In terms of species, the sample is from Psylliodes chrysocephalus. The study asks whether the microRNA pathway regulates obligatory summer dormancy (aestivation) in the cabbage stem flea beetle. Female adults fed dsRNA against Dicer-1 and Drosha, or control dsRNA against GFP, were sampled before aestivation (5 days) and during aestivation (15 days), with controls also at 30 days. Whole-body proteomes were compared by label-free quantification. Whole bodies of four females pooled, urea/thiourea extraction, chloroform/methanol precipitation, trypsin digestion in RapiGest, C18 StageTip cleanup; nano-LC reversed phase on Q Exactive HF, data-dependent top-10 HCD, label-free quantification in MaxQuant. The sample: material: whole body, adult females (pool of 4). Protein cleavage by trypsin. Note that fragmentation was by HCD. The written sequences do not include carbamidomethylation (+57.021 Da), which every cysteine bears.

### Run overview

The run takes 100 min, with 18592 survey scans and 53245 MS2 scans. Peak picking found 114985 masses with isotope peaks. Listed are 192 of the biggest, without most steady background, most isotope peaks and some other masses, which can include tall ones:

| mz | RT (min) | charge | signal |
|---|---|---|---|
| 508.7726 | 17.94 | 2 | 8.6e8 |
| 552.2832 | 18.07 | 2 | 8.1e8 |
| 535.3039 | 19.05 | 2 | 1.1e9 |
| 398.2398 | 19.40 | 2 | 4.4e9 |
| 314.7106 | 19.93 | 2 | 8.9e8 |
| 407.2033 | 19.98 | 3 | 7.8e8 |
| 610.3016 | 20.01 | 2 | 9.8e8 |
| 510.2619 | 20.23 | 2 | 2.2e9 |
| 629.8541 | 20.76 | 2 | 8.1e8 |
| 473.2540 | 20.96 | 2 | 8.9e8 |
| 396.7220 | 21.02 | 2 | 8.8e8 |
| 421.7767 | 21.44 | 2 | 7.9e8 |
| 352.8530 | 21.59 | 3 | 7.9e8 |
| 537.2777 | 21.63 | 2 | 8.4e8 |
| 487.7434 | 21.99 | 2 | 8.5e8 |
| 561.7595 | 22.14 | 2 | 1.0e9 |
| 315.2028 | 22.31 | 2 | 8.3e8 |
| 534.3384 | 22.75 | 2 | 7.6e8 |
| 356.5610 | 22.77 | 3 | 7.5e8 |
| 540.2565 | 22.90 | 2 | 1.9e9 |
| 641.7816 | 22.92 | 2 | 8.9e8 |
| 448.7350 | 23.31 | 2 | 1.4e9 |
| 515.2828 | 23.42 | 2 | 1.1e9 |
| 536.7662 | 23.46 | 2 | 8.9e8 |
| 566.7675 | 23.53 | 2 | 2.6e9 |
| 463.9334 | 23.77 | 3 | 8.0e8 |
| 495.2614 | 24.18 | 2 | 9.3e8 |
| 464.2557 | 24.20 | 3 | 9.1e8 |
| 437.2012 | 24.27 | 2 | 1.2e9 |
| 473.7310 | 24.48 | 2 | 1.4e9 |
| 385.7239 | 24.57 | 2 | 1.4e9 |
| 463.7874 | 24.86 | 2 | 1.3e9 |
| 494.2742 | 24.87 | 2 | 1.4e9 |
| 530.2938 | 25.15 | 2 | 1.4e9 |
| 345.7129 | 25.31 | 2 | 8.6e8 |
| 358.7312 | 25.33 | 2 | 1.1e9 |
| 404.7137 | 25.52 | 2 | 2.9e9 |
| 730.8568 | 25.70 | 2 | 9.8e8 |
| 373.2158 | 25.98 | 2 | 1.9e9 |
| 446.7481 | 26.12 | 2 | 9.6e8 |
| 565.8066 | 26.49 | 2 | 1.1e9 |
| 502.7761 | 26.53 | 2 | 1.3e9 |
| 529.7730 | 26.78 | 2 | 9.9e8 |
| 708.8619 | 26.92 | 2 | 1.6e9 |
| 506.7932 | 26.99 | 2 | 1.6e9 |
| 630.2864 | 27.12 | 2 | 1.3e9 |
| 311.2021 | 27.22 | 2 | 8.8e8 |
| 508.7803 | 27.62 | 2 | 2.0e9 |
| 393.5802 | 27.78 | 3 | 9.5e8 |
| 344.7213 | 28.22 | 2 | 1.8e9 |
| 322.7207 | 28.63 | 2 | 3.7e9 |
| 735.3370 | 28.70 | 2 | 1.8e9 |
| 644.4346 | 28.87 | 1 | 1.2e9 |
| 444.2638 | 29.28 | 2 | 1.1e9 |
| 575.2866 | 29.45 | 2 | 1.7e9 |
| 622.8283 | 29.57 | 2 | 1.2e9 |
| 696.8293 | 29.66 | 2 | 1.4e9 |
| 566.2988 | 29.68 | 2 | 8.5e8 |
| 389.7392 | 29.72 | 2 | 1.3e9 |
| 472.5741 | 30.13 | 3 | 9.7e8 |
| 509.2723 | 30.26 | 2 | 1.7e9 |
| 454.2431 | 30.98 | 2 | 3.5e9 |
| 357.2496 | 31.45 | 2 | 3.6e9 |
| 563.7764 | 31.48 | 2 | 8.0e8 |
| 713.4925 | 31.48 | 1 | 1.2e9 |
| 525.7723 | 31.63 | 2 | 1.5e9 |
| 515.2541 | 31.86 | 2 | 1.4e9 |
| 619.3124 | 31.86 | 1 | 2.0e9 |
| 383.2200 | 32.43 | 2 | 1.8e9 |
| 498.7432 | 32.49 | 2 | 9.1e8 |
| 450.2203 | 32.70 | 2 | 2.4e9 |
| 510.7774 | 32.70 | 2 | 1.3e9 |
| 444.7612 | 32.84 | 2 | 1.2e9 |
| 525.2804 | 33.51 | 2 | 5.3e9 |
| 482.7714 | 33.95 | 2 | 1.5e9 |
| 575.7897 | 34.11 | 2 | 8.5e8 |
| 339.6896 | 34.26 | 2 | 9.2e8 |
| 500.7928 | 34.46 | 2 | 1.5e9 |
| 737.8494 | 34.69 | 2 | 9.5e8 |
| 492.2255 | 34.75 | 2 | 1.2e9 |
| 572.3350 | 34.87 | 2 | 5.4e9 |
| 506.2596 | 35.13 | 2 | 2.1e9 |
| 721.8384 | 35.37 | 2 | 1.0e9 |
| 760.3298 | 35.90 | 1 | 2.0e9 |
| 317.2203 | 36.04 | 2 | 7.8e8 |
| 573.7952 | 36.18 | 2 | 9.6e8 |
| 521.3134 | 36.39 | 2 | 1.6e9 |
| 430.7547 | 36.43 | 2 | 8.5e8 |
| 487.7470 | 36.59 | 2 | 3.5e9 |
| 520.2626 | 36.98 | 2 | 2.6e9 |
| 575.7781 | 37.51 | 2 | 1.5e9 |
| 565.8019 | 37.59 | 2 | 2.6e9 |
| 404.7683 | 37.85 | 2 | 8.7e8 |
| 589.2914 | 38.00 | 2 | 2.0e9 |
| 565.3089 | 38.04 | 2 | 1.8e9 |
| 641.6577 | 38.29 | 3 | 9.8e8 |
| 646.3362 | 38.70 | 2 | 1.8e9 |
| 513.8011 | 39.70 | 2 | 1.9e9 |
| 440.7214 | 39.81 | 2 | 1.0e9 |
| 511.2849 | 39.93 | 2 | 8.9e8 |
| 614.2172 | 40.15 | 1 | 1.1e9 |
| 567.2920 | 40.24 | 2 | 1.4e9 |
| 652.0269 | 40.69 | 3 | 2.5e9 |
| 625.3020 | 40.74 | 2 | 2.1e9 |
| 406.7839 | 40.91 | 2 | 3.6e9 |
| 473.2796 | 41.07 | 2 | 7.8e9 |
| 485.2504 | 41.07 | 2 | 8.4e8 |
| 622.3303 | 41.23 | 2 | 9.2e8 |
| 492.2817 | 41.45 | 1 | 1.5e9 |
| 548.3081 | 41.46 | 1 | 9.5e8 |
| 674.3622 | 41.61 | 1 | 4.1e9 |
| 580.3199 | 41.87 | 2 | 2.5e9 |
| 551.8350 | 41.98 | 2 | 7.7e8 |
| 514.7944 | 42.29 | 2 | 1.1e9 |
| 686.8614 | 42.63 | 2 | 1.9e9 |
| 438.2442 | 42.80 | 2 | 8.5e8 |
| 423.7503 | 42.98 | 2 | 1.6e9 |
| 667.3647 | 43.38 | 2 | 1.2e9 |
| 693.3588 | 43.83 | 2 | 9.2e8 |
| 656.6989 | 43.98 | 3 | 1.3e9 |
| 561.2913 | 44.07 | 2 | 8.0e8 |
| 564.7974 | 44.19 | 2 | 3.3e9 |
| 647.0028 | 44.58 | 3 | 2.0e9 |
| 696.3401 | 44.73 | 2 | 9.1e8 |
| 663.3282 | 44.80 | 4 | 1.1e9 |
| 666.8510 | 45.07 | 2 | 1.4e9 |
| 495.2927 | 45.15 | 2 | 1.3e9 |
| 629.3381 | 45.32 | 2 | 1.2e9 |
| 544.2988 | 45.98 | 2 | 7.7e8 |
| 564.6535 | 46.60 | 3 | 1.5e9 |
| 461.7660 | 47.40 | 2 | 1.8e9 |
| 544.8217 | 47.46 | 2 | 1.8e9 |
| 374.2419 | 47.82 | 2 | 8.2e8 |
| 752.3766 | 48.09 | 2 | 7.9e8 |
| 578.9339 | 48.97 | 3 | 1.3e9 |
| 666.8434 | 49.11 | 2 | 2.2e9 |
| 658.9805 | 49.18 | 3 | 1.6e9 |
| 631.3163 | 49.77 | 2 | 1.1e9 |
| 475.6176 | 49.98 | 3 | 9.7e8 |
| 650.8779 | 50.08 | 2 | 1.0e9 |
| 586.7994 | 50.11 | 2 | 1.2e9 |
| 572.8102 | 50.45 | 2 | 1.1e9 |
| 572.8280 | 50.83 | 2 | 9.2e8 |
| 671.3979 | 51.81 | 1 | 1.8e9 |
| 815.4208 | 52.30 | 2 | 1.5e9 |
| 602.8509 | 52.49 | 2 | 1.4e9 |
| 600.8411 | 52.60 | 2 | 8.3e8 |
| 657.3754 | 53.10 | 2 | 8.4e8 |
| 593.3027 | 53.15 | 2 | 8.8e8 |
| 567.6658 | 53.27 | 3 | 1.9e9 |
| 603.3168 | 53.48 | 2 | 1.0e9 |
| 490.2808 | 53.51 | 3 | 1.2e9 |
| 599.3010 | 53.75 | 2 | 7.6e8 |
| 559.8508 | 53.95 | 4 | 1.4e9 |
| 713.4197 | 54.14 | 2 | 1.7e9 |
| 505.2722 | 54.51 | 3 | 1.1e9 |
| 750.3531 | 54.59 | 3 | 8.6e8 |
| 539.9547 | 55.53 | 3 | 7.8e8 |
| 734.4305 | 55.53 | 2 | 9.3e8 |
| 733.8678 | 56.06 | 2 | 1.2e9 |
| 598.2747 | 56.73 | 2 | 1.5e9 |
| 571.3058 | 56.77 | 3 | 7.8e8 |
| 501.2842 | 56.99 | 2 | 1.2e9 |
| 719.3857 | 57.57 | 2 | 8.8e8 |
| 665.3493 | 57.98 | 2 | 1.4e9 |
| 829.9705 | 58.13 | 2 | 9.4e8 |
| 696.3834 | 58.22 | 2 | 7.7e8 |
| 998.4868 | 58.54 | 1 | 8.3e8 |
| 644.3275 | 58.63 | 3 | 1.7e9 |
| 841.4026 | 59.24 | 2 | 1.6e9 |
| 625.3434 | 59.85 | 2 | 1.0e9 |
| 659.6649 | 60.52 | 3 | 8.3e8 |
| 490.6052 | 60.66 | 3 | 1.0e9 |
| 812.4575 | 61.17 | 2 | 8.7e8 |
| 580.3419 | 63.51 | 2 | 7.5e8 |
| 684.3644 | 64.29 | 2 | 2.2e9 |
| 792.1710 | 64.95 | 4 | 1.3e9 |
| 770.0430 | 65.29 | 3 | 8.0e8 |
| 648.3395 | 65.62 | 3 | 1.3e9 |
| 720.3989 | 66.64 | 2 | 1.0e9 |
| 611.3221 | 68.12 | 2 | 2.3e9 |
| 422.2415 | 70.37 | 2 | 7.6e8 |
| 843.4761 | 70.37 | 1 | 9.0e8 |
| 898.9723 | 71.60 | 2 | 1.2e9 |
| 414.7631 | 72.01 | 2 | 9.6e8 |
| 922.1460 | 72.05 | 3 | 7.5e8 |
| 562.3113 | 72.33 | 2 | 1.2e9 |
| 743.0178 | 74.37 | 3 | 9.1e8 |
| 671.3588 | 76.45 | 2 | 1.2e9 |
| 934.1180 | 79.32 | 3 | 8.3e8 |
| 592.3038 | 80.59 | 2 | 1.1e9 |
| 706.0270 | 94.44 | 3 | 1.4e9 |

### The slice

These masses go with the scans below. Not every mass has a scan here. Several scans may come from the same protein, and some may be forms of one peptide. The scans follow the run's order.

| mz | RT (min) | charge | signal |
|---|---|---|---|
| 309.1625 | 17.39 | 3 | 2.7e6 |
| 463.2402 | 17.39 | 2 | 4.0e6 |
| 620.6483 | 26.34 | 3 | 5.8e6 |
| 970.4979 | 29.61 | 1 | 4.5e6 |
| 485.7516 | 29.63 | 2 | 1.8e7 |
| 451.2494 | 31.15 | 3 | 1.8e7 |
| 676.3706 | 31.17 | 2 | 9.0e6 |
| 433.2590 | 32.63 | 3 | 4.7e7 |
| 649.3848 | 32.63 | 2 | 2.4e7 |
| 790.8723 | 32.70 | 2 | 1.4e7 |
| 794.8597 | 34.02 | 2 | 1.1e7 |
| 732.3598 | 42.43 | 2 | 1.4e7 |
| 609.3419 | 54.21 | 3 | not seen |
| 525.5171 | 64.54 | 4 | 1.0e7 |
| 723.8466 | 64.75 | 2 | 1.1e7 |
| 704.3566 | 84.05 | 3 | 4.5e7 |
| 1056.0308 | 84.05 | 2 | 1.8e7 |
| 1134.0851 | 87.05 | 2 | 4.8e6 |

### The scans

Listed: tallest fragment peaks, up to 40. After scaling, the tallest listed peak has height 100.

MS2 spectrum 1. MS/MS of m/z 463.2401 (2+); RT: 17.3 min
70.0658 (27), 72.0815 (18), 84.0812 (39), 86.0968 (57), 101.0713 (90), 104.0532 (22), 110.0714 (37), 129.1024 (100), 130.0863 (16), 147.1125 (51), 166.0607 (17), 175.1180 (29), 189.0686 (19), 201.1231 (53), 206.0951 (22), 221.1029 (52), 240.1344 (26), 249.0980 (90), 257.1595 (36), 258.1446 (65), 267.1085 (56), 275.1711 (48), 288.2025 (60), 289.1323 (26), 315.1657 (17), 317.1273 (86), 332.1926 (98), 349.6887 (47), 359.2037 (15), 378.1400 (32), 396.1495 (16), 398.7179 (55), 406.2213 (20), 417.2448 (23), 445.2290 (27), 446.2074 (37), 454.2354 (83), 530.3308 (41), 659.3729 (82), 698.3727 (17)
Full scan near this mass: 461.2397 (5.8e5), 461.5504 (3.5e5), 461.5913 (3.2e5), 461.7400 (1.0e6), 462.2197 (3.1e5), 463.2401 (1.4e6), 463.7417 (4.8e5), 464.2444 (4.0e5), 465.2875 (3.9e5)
Candidate sequences:
- EHELELR (99%)
Protein: MICOS complex subunit MIC60 (PSYICH_LOCUS14393, A0A9P0D8Y2)
Fragment assignments: imm. L/I 86.0968, imm. H 110.0714, y1 175.1180, b2-H2O 249.0980, b2 267.1085, y2 288.2025, b3-H2O 378.1400, b3 396.1495, y6^2 398.7179, y3 417.2448, precursor-H2O^2 454.2354, y4 530.3308, y5 659.3729

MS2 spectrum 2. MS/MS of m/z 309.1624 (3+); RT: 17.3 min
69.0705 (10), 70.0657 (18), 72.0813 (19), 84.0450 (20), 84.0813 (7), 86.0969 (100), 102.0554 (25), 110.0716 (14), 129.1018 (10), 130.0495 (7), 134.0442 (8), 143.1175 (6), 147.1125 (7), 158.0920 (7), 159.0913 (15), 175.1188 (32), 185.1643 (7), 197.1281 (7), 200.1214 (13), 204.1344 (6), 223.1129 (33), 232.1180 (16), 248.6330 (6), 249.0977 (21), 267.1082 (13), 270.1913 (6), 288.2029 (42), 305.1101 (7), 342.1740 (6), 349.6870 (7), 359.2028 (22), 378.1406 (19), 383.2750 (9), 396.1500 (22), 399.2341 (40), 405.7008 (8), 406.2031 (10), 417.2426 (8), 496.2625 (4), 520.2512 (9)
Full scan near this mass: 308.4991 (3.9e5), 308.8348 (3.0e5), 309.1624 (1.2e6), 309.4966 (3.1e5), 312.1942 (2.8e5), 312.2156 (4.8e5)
Same neutral mass as scan 1, at another charge and at about the same time. Shared peaks include that scan's b2, b3, y1, y2 and y3.
Candidate sequences:
- EHELELR (98%)
Protein: MICOS complex subunit MIC60 (PSYICH_LOCUS14393, A0A9P0D8Y2)
Fragment assignments: imm. E-H2O 84.0450, imm. L/I 86.0969, a1 102.0554, imm. H 110.0716, y1-NH3 158.0920, y1 175.1188, y3-H2O^2 200.1214, b2-H2O 249.0977, b2 267.1082, y2-H2O 270.1913, y2 288.2029, b3-H2O 378.1406, b3 396.1500, y3-H2O 399.2341, y3 417.2426

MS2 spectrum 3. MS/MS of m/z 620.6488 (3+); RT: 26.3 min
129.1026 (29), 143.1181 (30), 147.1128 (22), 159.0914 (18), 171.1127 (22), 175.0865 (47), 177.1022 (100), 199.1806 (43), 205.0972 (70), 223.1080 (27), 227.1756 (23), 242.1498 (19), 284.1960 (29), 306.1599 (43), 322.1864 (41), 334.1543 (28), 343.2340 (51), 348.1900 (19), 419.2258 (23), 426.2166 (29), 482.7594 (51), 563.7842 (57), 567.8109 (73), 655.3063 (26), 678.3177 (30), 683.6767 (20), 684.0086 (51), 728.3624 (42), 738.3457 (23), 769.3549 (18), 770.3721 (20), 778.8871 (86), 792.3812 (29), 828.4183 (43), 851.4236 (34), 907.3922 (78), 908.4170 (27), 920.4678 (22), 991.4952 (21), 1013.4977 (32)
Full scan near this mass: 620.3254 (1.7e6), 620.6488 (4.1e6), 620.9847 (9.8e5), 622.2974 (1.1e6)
Candidate sequences:
- GFVTGFTNKDDTPHPVK (90%)
Protein: MICOS complex subunit MIC60 (PSYICH_LOCUS14393, A0A9P0D8Y2)
Fragment assignments: y1-H2O 129.1026, y1 147.1128, a2 177.1022, b2 205.0972, y3 343.2340, internal FVT 348.1900, y13^2 728.3624, y14-NH3^2 770.3721, y14^2 778.8871, y15^2 828.4183

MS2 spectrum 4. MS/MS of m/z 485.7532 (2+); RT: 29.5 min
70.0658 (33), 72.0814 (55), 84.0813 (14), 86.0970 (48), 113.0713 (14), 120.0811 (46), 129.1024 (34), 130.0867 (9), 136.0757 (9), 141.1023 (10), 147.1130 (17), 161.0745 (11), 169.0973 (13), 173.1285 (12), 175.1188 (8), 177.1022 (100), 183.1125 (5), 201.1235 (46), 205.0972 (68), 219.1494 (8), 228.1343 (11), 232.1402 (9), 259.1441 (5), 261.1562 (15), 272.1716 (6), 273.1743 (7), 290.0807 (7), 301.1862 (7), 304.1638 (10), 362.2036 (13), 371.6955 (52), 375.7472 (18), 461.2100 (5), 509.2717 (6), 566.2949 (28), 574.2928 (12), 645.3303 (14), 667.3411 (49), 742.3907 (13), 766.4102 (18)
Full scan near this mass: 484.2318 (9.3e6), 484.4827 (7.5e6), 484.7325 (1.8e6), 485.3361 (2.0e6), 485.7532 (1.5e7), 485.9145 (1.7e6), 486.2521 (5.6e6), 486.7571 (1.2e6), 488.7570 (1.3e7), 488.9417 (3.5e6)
Candidate sequences:
- GFVTGFTNK (99%)
Protein: MICOS complex subunit MIC60 (PSYICH_LOCUS14393, A0A9P0D8Y2)
Fragment assignments: imm. V 72.0814, imm. K-NH3 84.0813, imm. F 120.0811, y1-H2O 129.1024, y1-NH3 130.0867, y1 147.1130, internal VT-CO 173.1285, a2 177.1022, internal VT-H2O 183.1125, internal VT 201.1235, b2 205.0972, y2 261.1562, b3 304.1638, y3 362.2036, y4 509.2717, y5 566.2949, y6 667.3411, y7 766.4102

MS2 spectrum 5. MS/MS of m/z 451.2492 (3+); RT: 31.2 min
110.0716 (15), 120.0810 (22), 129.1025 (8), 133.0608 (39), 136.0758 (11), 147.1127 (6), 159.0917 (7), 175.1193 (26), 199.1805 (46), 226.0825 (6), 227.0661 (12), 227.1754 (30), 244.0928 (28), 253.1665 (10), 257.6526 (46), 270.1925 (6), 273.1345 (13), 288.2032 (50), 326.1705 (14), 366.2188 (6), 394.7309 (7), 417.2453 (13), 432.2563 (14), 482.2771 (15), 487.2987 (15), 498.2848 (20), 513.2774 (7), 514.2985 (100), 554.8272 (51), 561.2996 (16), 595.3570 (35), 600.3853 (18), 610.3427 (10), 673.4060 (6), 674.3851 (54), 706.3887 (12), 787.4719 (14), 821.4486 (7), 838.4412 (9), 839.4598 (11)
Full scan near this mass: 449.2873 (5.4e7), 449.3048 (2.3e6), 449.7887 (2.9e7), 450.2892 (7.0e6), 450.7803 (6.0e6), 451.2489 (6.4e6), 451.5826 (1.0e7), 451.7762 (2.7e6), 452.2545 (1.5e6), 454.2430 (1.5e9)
Candidate sequences:
- DQIRPLDPEIR (99%)
Protein: MICOS complex subunit MIC60 (PSYICH_LOCUS14393, A0A9P0D8Y2)
Fragment assignments: y1 175.1193, b2-H2O 226.0825, b2-NH3 227.0661, b2 244.0928, y4^2 257.6526, y2-H2O 270.1925, y2 288.2032, internal PLD 326.1705, y3 417.2453, y8^2 498.2848, b4 513.2774, y4 514.2985, y9^2 554.8272, b6-NH3 706.3887, y7-H2O 821.4486, b7 838.4412, y7 839.4598
Probably mixed in: ILLESAVR (2+, m/z 450.78): b2 227.1754, y4 432.2563, y5 561.2996, y6 674.3851, y7 787.4719

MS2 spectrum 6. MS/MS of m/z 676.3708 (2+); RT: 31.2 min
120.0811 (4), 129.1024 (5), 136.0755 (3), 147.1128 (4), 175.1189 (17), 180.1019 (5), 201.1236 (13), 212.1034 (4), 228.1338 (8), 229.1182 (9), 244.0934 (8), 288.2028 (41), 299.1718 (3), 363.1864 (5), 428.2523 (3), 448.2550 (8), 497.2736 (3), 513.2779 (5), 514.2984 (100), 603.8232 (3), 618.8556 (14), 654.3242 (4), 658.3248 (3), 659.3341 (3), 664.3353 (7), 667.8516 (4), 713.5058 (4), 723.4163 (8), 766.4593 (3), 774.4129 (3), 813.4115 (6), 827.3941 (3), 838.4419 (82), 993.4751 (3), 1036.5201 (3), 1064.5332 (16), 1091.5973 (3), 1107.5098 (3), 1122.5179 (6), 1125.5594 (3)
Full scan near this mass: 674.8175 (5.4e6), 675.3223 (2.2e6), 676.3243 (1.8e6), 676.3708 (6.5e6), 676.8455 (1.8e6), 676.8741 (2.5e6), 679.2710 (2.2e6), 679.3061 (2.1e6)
Same neutral mass as scan 5, in a different charge state and at about the same time. The peaks in common include scan 5's b2, b4, b7, y1, y2 and y4.
Candidate sequences:
- DQIRPLDPEIR (99%)
Protein: MICOS complex subunit MIC60 (PSYICH_LOCUS14393, A0A9P0D8Y2)
Fragment assignments: y1 175.1189, internal LD-CO 201.1236, internal LD 229.1182, b2 244.0934, y2 288.2028, y4-NH3 497.2736, b4 513.2779, y4 514.2984, y10^2 618.8556, precursor-NH3^2 667.8516, b6 723.4163, b7 838.4419, b9 1064.5332

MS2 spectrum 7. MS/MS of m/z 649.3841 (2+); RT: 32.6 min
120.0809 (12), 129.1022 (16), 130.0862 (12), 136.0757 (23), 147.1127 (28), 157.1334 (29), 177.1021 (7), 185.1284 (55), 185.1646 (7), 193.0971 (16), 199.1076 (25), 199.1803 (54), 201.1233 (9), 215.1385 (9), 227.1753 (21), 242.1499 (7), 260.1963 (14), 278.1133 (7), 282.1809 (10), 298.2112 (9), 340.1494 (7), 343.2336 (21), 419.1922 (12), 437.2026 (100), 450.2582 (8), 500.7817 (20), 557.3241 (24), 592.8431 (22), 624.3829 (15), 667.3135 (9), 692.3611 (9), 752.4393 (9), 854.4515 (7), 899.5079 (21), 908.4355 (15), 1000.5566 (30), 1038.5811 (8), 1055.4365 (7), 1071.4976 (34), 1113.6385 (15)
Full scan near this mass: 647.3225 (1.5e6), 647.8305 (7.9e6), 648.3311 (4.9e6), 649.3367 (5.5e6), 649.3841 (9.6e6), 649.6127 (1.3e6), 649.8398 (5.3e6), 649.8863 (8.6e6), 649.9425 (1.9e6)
Candidate sequences:
- IALTFQHQVLK (99%)
Protein: MICOS complex subunit MIC60 (PSYICH_LOCUS14393, A0A9P0D8Y2)
Fragment assignments: imm. F 120.0809, y1-H2O 129.1022, y1-NH3 130.0862, y1 147.1127, a2 157.1334, b2 185.1284, internal LT 215.1385, y2 260.1963, b3 298.2112, y7^2 450.2582, y8^2 500.7817, y9^2 557.3241, y10^2 592.8431, y5 624.3829, y6 752.4393, y7 899.5079, y8 1000.5566, b9 1038.5811, y9 1113.6385

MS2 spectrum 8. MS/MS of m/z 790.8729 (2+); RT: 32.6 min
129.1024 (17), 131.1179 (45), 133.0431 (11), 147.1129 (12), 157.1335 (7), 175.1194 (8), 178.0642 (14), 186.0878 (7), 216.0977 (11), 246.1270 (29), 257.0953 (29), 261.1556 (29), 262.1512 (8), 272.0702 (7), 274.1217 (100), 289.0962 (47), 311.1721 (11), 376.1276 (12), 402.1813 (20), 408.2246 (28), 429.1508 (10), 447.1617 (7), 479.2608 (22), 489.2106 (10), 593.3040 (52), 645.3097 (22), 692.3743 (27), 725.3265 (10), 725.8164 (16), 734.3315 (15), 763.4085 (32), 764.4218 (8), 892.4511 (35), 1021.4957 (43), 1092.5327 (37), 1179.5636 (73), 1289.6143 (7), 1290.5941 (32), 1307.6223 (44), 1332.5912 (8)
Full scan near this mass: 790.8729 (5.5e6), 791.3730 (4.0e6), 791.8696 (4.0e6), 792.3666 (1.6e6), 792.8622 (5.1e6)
Candidate sequences:
- ICQSAEEAVNAFNK (99%)
Protein: MICOS complex subunit MIC60 (PSYICH_LOCUS14393, A0A9P0D8Y2)
Fragment assignments: y1-H2O 129.1024, imm. C(cam) 133.0431, y1 147.1129, internal NA 186.0878, internal QS 216.0977, a2 246.1270, y2 261.1556, b2 274.1217, internal CQ 289.0962, internal CQS 376.1276, b3 402.1813, y3 408.2246, y4 479.2608, b4 489.2106, y5 593.3040, y12-H2O^2 645.3097, y6 692.3743, y13-H2O^2 725.3265, y13-NH3^2 725.8164, y13^2 734.3315, y7 763.4085, y8 892.4511, y9 1021.4957, y10 1092.5327, y11 1179.5636, y12-H2O 1289.6143, y12-NH3 1290.5941, y12 1307.6223

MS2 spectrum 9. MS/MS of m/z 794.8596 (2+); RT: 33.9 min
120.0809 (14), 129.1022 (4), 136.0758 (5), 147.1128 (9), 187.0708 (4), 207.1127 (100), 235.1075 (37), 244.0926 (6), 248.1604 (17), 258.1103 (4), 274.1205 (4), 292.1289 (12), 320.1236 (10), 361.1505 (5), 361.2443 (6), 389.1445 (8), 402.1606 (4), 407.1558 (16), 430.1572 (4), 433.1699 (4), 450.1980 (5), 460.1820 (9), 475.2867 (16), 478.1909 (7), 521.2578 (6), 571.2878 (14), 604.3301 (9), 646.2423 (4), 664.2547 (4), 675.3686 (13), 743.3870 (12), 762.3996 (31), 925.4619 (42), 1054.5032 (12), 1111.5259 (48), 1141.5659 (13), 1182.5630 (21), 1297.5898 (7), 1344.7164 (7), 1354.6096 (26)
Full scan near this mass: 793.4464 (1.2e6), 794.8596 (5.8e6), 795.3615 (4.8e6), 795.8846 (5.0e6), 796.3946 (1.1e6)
Candidate sequences:
- SFGDAGEYSAENITK (99%)
Protein: MICOS complex subunit MIC60 (PSYICH_LOCUS14393, A0A9P0D8Y2)
Fragment assignments: imm. F 120.0809, y1-H2O 129.1022, imm. Y 136.0758, y1 147.1128, internal DA 187.0708, a2 207.1127, b2 235.1075, internal EN 244.0926, y2 248.1604, internal AGE 258.1103, b3-H2O 274.1205, b3 292.1289, internal FGD 320.1236, y3 361.2443, b4-H2O 389.1445, internal SAEN 402.1606, b4 407.1558, a5 450.1980, b5-H2O 460.1820, y4 475.2867, b5 478.1909, y5 604.3301, b7-H2O 646.2423, b7 664.2547, y6 675.3686, y7 762.3996, y8 925.4619, y9 1054.5032, y10 1111.5259, y11 1182.5630, y12 1297.5898, y13 1354.6096

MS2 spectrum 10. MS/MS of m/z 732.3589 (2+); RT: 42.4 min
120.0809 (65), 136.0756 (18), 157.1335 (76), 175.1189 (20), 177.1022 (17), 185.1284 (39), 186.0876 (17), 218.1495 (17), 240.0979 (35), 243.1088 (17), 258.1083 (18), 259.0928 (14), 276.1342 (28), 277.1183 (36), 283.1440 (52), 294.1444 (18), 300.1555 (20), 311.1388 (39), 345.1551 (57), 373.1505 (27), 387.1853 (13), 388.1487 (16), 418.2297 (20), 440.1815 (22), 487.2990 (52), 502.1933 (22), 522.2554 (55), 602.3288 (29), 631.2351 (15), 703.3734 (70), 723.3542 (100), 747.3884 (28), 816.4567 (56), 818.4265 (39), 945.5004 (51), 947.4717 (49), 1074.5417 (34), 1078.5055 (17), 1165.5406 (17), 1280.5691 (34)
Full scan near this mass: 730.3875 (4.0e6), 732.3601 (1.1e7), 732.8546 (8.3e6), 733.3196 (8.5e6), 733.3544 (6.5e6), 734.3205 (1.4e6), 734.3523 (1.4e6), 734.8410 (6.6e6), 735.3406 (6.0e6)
Candidate sequences:
- QGGFEELTDAQIR (99%)
Protein: MICOS complex subunit MIC60 (PSYICH_LOCUS14393, A0A9P0D8Y2)
Fragment assignments: imm. F 120.0809, y1 175.1189, b2 186.0876, b3 243.1088, internal EE 259.0928, internal FE 277.1183, b4-NH3 373.1505, y4 487.2990, b5-NH3 502.1933, y5 602.3288, b6-NH3 631.2351, y6 703.3734, precursor-H2O^2 723.3542, y7 816.4567, y8 945.5004, y9 1074.5417

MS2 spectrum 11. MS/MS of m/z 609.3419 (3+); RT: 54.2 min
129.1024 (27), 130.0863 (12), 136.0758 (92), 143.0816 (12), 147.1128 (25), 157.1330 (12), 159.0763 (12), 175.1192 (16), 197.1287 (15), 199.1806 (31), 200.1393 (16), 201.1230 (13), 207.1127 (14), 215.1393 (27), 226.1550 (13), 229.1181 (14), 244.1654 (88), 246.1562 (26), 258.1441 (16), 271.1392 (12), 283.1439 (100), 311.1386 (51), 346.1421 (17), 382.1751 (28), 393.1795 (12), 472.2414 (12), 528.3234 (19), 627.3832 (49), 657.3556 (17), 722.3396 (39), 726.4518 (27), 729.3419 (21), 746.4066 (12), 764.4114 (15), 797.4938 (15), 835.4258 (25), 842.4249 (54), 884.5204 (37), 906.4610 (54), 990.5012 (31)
Candidate sequences:
- AAVEKDDLVSAVVNGIPK at M+1 (99%)
Protein: MICOS complex subunit MIC60 (PSYICH_LOCUS14393, A0A9P0D8Y2)
Fragment assignments: y1-H2O 129.1024, y1-NH3 130.0863, b2 143.0816, y1 147.1128, y2-H2O 226.1550, y2 244.1654, internal VSA 258.1441, internal VNG 271.1392, internal VEKD 472.2414, y6 627.3832, y7 726.4518, b7 729.3419, y8 797.4938, b8 842.4249, y9 884.5204

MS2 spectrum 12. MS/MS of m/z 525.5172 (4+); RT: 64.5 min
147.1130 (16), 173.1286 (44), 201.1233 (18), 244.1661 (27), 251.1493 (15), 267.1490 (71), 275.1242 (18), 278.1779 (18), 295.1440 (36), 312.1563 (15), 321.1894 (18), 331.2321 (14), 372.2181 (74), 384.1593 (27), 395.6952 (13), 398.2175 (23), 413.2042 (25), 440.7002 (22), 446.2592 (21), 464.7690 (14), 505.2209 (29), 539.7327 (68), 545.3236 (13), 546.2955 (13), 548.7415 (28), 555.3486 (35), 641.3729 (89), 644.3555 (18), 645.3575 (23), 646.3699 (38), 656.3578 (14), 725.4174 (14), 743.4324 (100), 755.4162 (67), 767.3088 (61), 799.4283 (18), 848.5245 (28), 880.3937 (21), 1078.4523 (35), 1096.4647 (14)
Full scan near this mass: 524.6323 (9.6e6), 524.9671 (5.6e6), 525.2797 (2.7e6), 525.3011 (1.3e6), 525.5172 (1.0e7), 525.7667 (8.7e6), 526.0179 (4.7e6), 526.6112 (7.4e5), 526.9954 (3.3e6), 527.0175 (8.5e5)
Candidate sequences:
- HHFSEELESLFPTVDLAK (99%)
Protein: MICOS complex subunit MIC60 (PSYICH_LOCUS14393, A0A9P0D8Y2)
Fragment assignments: y1 147.1130, y2-NH3 201.1233, b2 275.1242, y3 331.2321, y7^2 372.2181, b6^2 384.1593, internal PTVD 413.2042, b7^2 440.7002, y4 446.2592, b8^2 505.2209, b9-H2O^2 539.7327, y5 545.3236, b9^2 548.7415, y6 646.3699, y7-H2O 725.4174, y7 743.4324, b6 767.3088, b7 880.3937, b9-H2O 1078.4523, b9 1096.4647

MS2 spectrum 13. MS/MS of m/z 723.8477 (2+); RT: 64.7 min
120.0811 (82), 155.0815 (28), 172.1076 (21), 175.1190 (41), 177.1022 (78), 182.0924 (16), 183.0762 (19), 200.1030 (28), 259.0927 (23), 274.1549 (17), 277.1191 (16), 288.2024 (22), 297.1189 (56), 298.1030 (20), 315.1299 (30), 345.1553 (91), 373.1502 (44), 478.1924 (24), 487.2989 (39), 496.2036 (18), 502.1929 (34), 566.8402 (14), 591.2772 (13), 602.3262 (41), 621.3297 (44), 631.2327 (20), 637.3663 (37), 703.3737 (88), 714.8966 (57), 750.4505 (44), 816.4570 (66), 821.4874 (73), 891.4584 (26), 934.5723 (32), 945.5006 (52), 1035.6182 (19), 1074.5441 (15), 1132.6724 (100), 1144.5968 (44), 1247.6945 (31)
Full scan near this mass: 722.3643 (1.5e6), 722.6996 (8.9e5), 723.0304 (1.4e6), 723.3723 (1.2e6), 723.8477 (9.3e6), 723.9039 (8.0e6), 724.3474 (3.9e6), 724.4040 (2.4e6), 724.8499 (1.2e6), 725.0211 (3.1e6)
Compared with scan 10, this peptide measures about 17.02 Da lighter. The peaks in common include scan 10's y1, y4, y5, y6, y7, y8 and y9.
Candidate sequences:
- (pyro)-QGGFEELTDAQIR (99%)
Protein: MICOS complex subunit MIC60 (PSYICH_LOCUS14393, A0A9P0D8Y2)
Fragment assignments: imm. F 120.0811, y1 175.1190, y2 288.2024, internal DAQ 315.1299, a4 345.1553, b4 373.1502, y4 487.2989, b5 502.1929, y5 602.3262, b6 631.2327, y6 703.3737, y7 816.4570, y8 945.5006, y9 1074.5441

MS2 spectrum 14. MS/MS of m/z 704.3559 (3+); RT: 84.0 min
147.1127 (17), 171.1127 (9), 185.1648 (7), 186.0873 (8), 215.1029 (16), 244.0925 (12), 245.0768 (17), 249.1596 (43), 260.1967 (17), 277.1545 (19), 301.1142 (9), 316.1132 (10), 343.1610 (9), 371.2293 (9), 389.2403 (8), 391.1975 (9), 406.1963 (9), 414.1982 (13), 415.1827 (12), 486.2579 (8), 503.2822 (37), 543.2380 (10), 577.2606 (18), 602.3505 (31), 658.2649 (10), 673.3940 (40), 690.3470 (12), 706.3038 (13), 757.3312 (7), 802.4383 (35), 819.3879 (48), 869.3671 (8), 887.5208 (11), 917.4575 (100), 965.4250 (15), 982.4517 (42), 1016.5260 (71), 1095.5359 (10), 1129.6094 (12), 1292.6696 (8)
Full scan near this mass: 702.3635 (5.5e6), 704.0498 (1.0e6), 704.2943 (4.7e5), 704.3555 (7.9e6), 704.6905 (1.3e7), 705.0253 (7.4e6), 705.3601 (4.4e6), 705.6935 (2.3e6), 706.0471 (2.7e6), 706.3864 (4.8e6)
Candidate sequences:
- LYNADIEYIVDEAVNEIK (99%)
Protein: MICOS complex subunit MIC60 (PSYICH_LOCUS14393, A0A9P0D8Y2)
Fragment assignments: y1 147.1127, internal AV 171.1127, internal NA 186.0873, internal VD 215.1029, internal NE 244.0925, internal DE 245.0768, a2 249.1596, y2 260.1967, b2 277.1545, internal NAD 301.1142, internal DEA 316.1132, internal VNE 343.1610, y3-H2O 371.2293, y3 389.2403, b3 391.1975, internal IEY 406.1963, internal NADI 414.1982, internal VDEA 415.1827, y4-NH3 486.2579, y4 503.2822, b5 577.2606, y5 602.3505, y6 673.3940, b6 690.3470, b7 819.3879, y8 917.4575, b8-NH3 965.4250, b8 982.4517, y9 1016.5260, b9 1095.5359, y10 1129.6094, y11 1292.6696

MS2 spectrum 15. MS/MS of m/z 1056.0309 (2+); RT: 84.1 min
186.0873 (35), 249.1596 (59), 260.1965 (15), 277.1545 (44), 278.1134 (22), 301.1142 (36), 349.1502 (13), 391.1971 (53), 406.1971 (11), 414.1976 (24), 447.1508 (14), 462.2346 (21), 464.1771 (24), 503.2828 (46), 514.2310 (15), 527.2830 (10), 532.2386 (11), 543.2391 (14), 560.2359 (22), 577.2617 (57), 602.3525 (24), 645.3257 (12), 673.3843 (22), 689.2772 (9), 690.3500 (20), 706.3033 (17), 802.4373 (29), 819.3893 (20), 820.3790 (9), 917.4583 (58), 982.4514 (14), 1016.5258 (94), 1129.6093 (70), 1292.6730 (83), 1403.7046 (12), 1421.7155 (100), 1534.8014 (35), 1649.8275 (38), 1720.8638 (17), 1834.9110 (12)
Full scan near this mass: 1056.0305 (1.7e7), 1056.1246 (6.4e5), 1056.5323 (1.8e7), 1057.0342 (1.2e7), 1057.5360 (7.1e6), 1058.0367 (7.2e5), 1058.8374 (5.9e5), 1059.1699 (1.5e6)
The same neutral mass as scan 14, at another charge and at about the same time. Shared peaks include scan 14's y2, y4, y5, y6, y8, y9, y10 and y11.
Candidate sequences:
- LYNADIEYIVDEAVNEIK (99%)
Protein: MICOS complex subunit MIC60 (PSYICH_LOCUS14393, A0A9P0D8Y2)
Fragment assignments: internal NA 186.0873, a2 249.1596, y2 260.1965, b2 277.1545, internal YN 278.1134, internal NAD 301.1142, internal YNA 349.1502, b3 391.1971, internal IEY 406.1971, internal NADI 414.1976, b4 462.2346, internal YNAD 464.1771, y4 503.2828, b5-NH3 560.2359, b5 577.2617, y5 602.3525, y6 673.3843, b6 690.3500, y7 802.4373, b7 819.3893, y8 917.4583, b8 982.4514, y9 1016.5258, y10 1129.6093, y11 1292.6730, y12-H2O 1403.7046, y12 1421.7155, y13 1534.8014, y14 1649.8275, y15 1720.8638, y16 1834.9110

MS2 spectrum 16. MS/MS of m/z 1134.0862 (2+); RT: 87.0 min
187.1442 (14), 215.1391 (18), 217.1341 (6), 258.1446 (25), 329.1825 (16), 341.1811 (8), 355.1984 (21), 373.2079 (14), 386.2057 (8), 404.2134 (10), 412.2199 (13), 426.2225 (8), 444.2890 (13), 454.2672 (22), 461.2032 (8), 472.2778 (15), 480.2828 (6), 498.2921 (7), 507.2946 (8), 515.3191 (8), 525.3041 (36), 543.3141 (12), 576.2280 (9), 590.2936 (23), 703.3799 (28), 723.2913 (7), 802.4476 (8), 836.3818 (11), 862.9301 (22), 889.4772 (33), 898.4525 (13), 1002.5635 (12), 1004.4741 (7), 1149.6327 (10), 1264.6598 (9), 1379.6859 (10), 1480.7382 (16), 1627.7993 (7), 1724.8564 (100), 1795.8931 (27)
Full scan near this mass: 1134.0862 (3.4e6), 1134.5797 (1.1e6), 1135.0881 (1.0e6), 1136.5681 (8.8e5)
Candidate sequences:
- TLTGVAPFTDDFISVLWQEK (99%)
Protein: MICOS complex subunit MIC60 (PSYICH_LOCUS14393, A0A9P0D8Y2)
Fragment assignments: a2 187.1442, b2 215.1391, y2-H2O 258.1446, internal TGVA 329.1825, b4-H2O 355.1984, b4 373.2079, y3-H2O 386.2057, y3 404.2134, b5-H2O 454.2672, internal PFTD 461.2032, b5 472.2778, a6 515.3191, b6-H2O 525.3041, b6 543.3141, internal PFTDD 576.2280, y4 590.2936, y5 703.3799, y6 802.4476, y14^2 862.9301, y7 889.4772, y15^2 898.4525, y8 1002.5635, y9 1149.6327, y10 1264.6598, y11 1379.6859, y12 1480.7382, y13 1627.7993, y14 1724.8564, y15 1795.8931

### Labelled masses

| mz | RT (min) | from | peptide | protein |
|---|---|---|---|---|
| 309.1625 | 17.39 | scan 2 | EHELELR | MICOS complex subunit MIC60 (A0A9P0D8Y2) |
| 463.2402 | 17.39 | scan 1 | EHELELR | MICOS complex subunit MIC60 (A0A9P0D8Y2) |
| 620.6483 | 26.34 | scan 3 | GFVTGFTNKDDTPHPVK | MICOS complex subunit MIC60 (A0A9P0D8Y2) |
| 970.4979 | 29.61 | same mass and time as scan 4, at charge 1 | GFVTGFTNK | MICOS complex subunit MIC60 (A0A9P0D8Y2) |
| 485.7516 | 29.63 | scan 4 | GFVTGFTNK | MICOS complex subunit MIC60 (A0A9P0D8Y2) |
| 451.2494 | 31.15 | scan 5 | DQIRPLDPEIR | MICOS complex subunit MIC60 (A0A9P0D8Y2) |
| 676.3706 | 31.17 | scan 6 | DQIRPLDPEIR | MICOS complex subunit MIC60 (A0A9P0D8Y2) |
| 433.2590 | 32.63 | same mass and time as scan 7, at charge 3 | IALTFQHQVLK | MICOS complex subunit MIC60 (A0A9P0D8Y2) |
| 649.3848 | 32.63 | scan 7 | IALTFQHQVLK | MICOS complex subunit MIC60 (A0A9P0D8Y2) |
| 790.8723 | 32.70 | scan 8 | ICQSAEEAVNAFNK | MICOS complex subunit MIC60 (A0A9P0D8Y2) |
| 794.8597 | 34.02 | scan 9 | SFGDAGEYSAENITK | MICOS complex subunit MIC60 (A0A9P0D8Y2) |
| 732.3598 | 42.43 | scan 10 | QGGFEELTDAQIR | MICOS complex subunit MIC60 (A0A9P0D8Y2) |
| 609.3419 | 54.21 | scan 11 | AAVEKDDLVSAVVNGIPK at M+1 | MICOS complex subunit MIC60 (A0A9P0D8Y2) |
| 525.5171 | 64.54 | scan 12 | HHFSEELESLFPTVDLAK | MICOS complex subunit MIC60 (A0A9P0D8Y2) |
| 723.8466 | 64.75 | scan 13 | (pyro)-QGGFEELTDAQIR | MICOS complex subunit MIC60 (A0A9P0D8Y2) |
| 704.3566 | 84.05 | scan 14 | LYNADIEYIVDEAVNEIK | MICOS complex subunit MIC60 (A0A9P0D8Y2) |
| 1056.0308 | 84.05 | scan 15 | LYNADIEYIVDEAVNEIK | MICOS complex subunit MIC60 (A0A9P0D8Y2) |
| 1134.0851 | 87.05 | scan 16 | TLTGVAPFTDDFISVLWQEK | MICOS complex subunit MIC60 (A0A9P0D8Y2) |

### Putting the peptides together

- Scans 1, 2, 3, 4, 5, 6, 7, 8, 9, 10, 11, 12, 13, 14, 15 and 16: 12 peptides of MICOS complex subunit MIC60 (PSYICH_LOCUS14393, A0A9P0D8Y2). These scans cover residues 85-104, 120-136, 194-208, 213-226, 233-250, 344-361, 409-421, 431-441, 445-451, 551-561 and 566-583 of its 723 residues.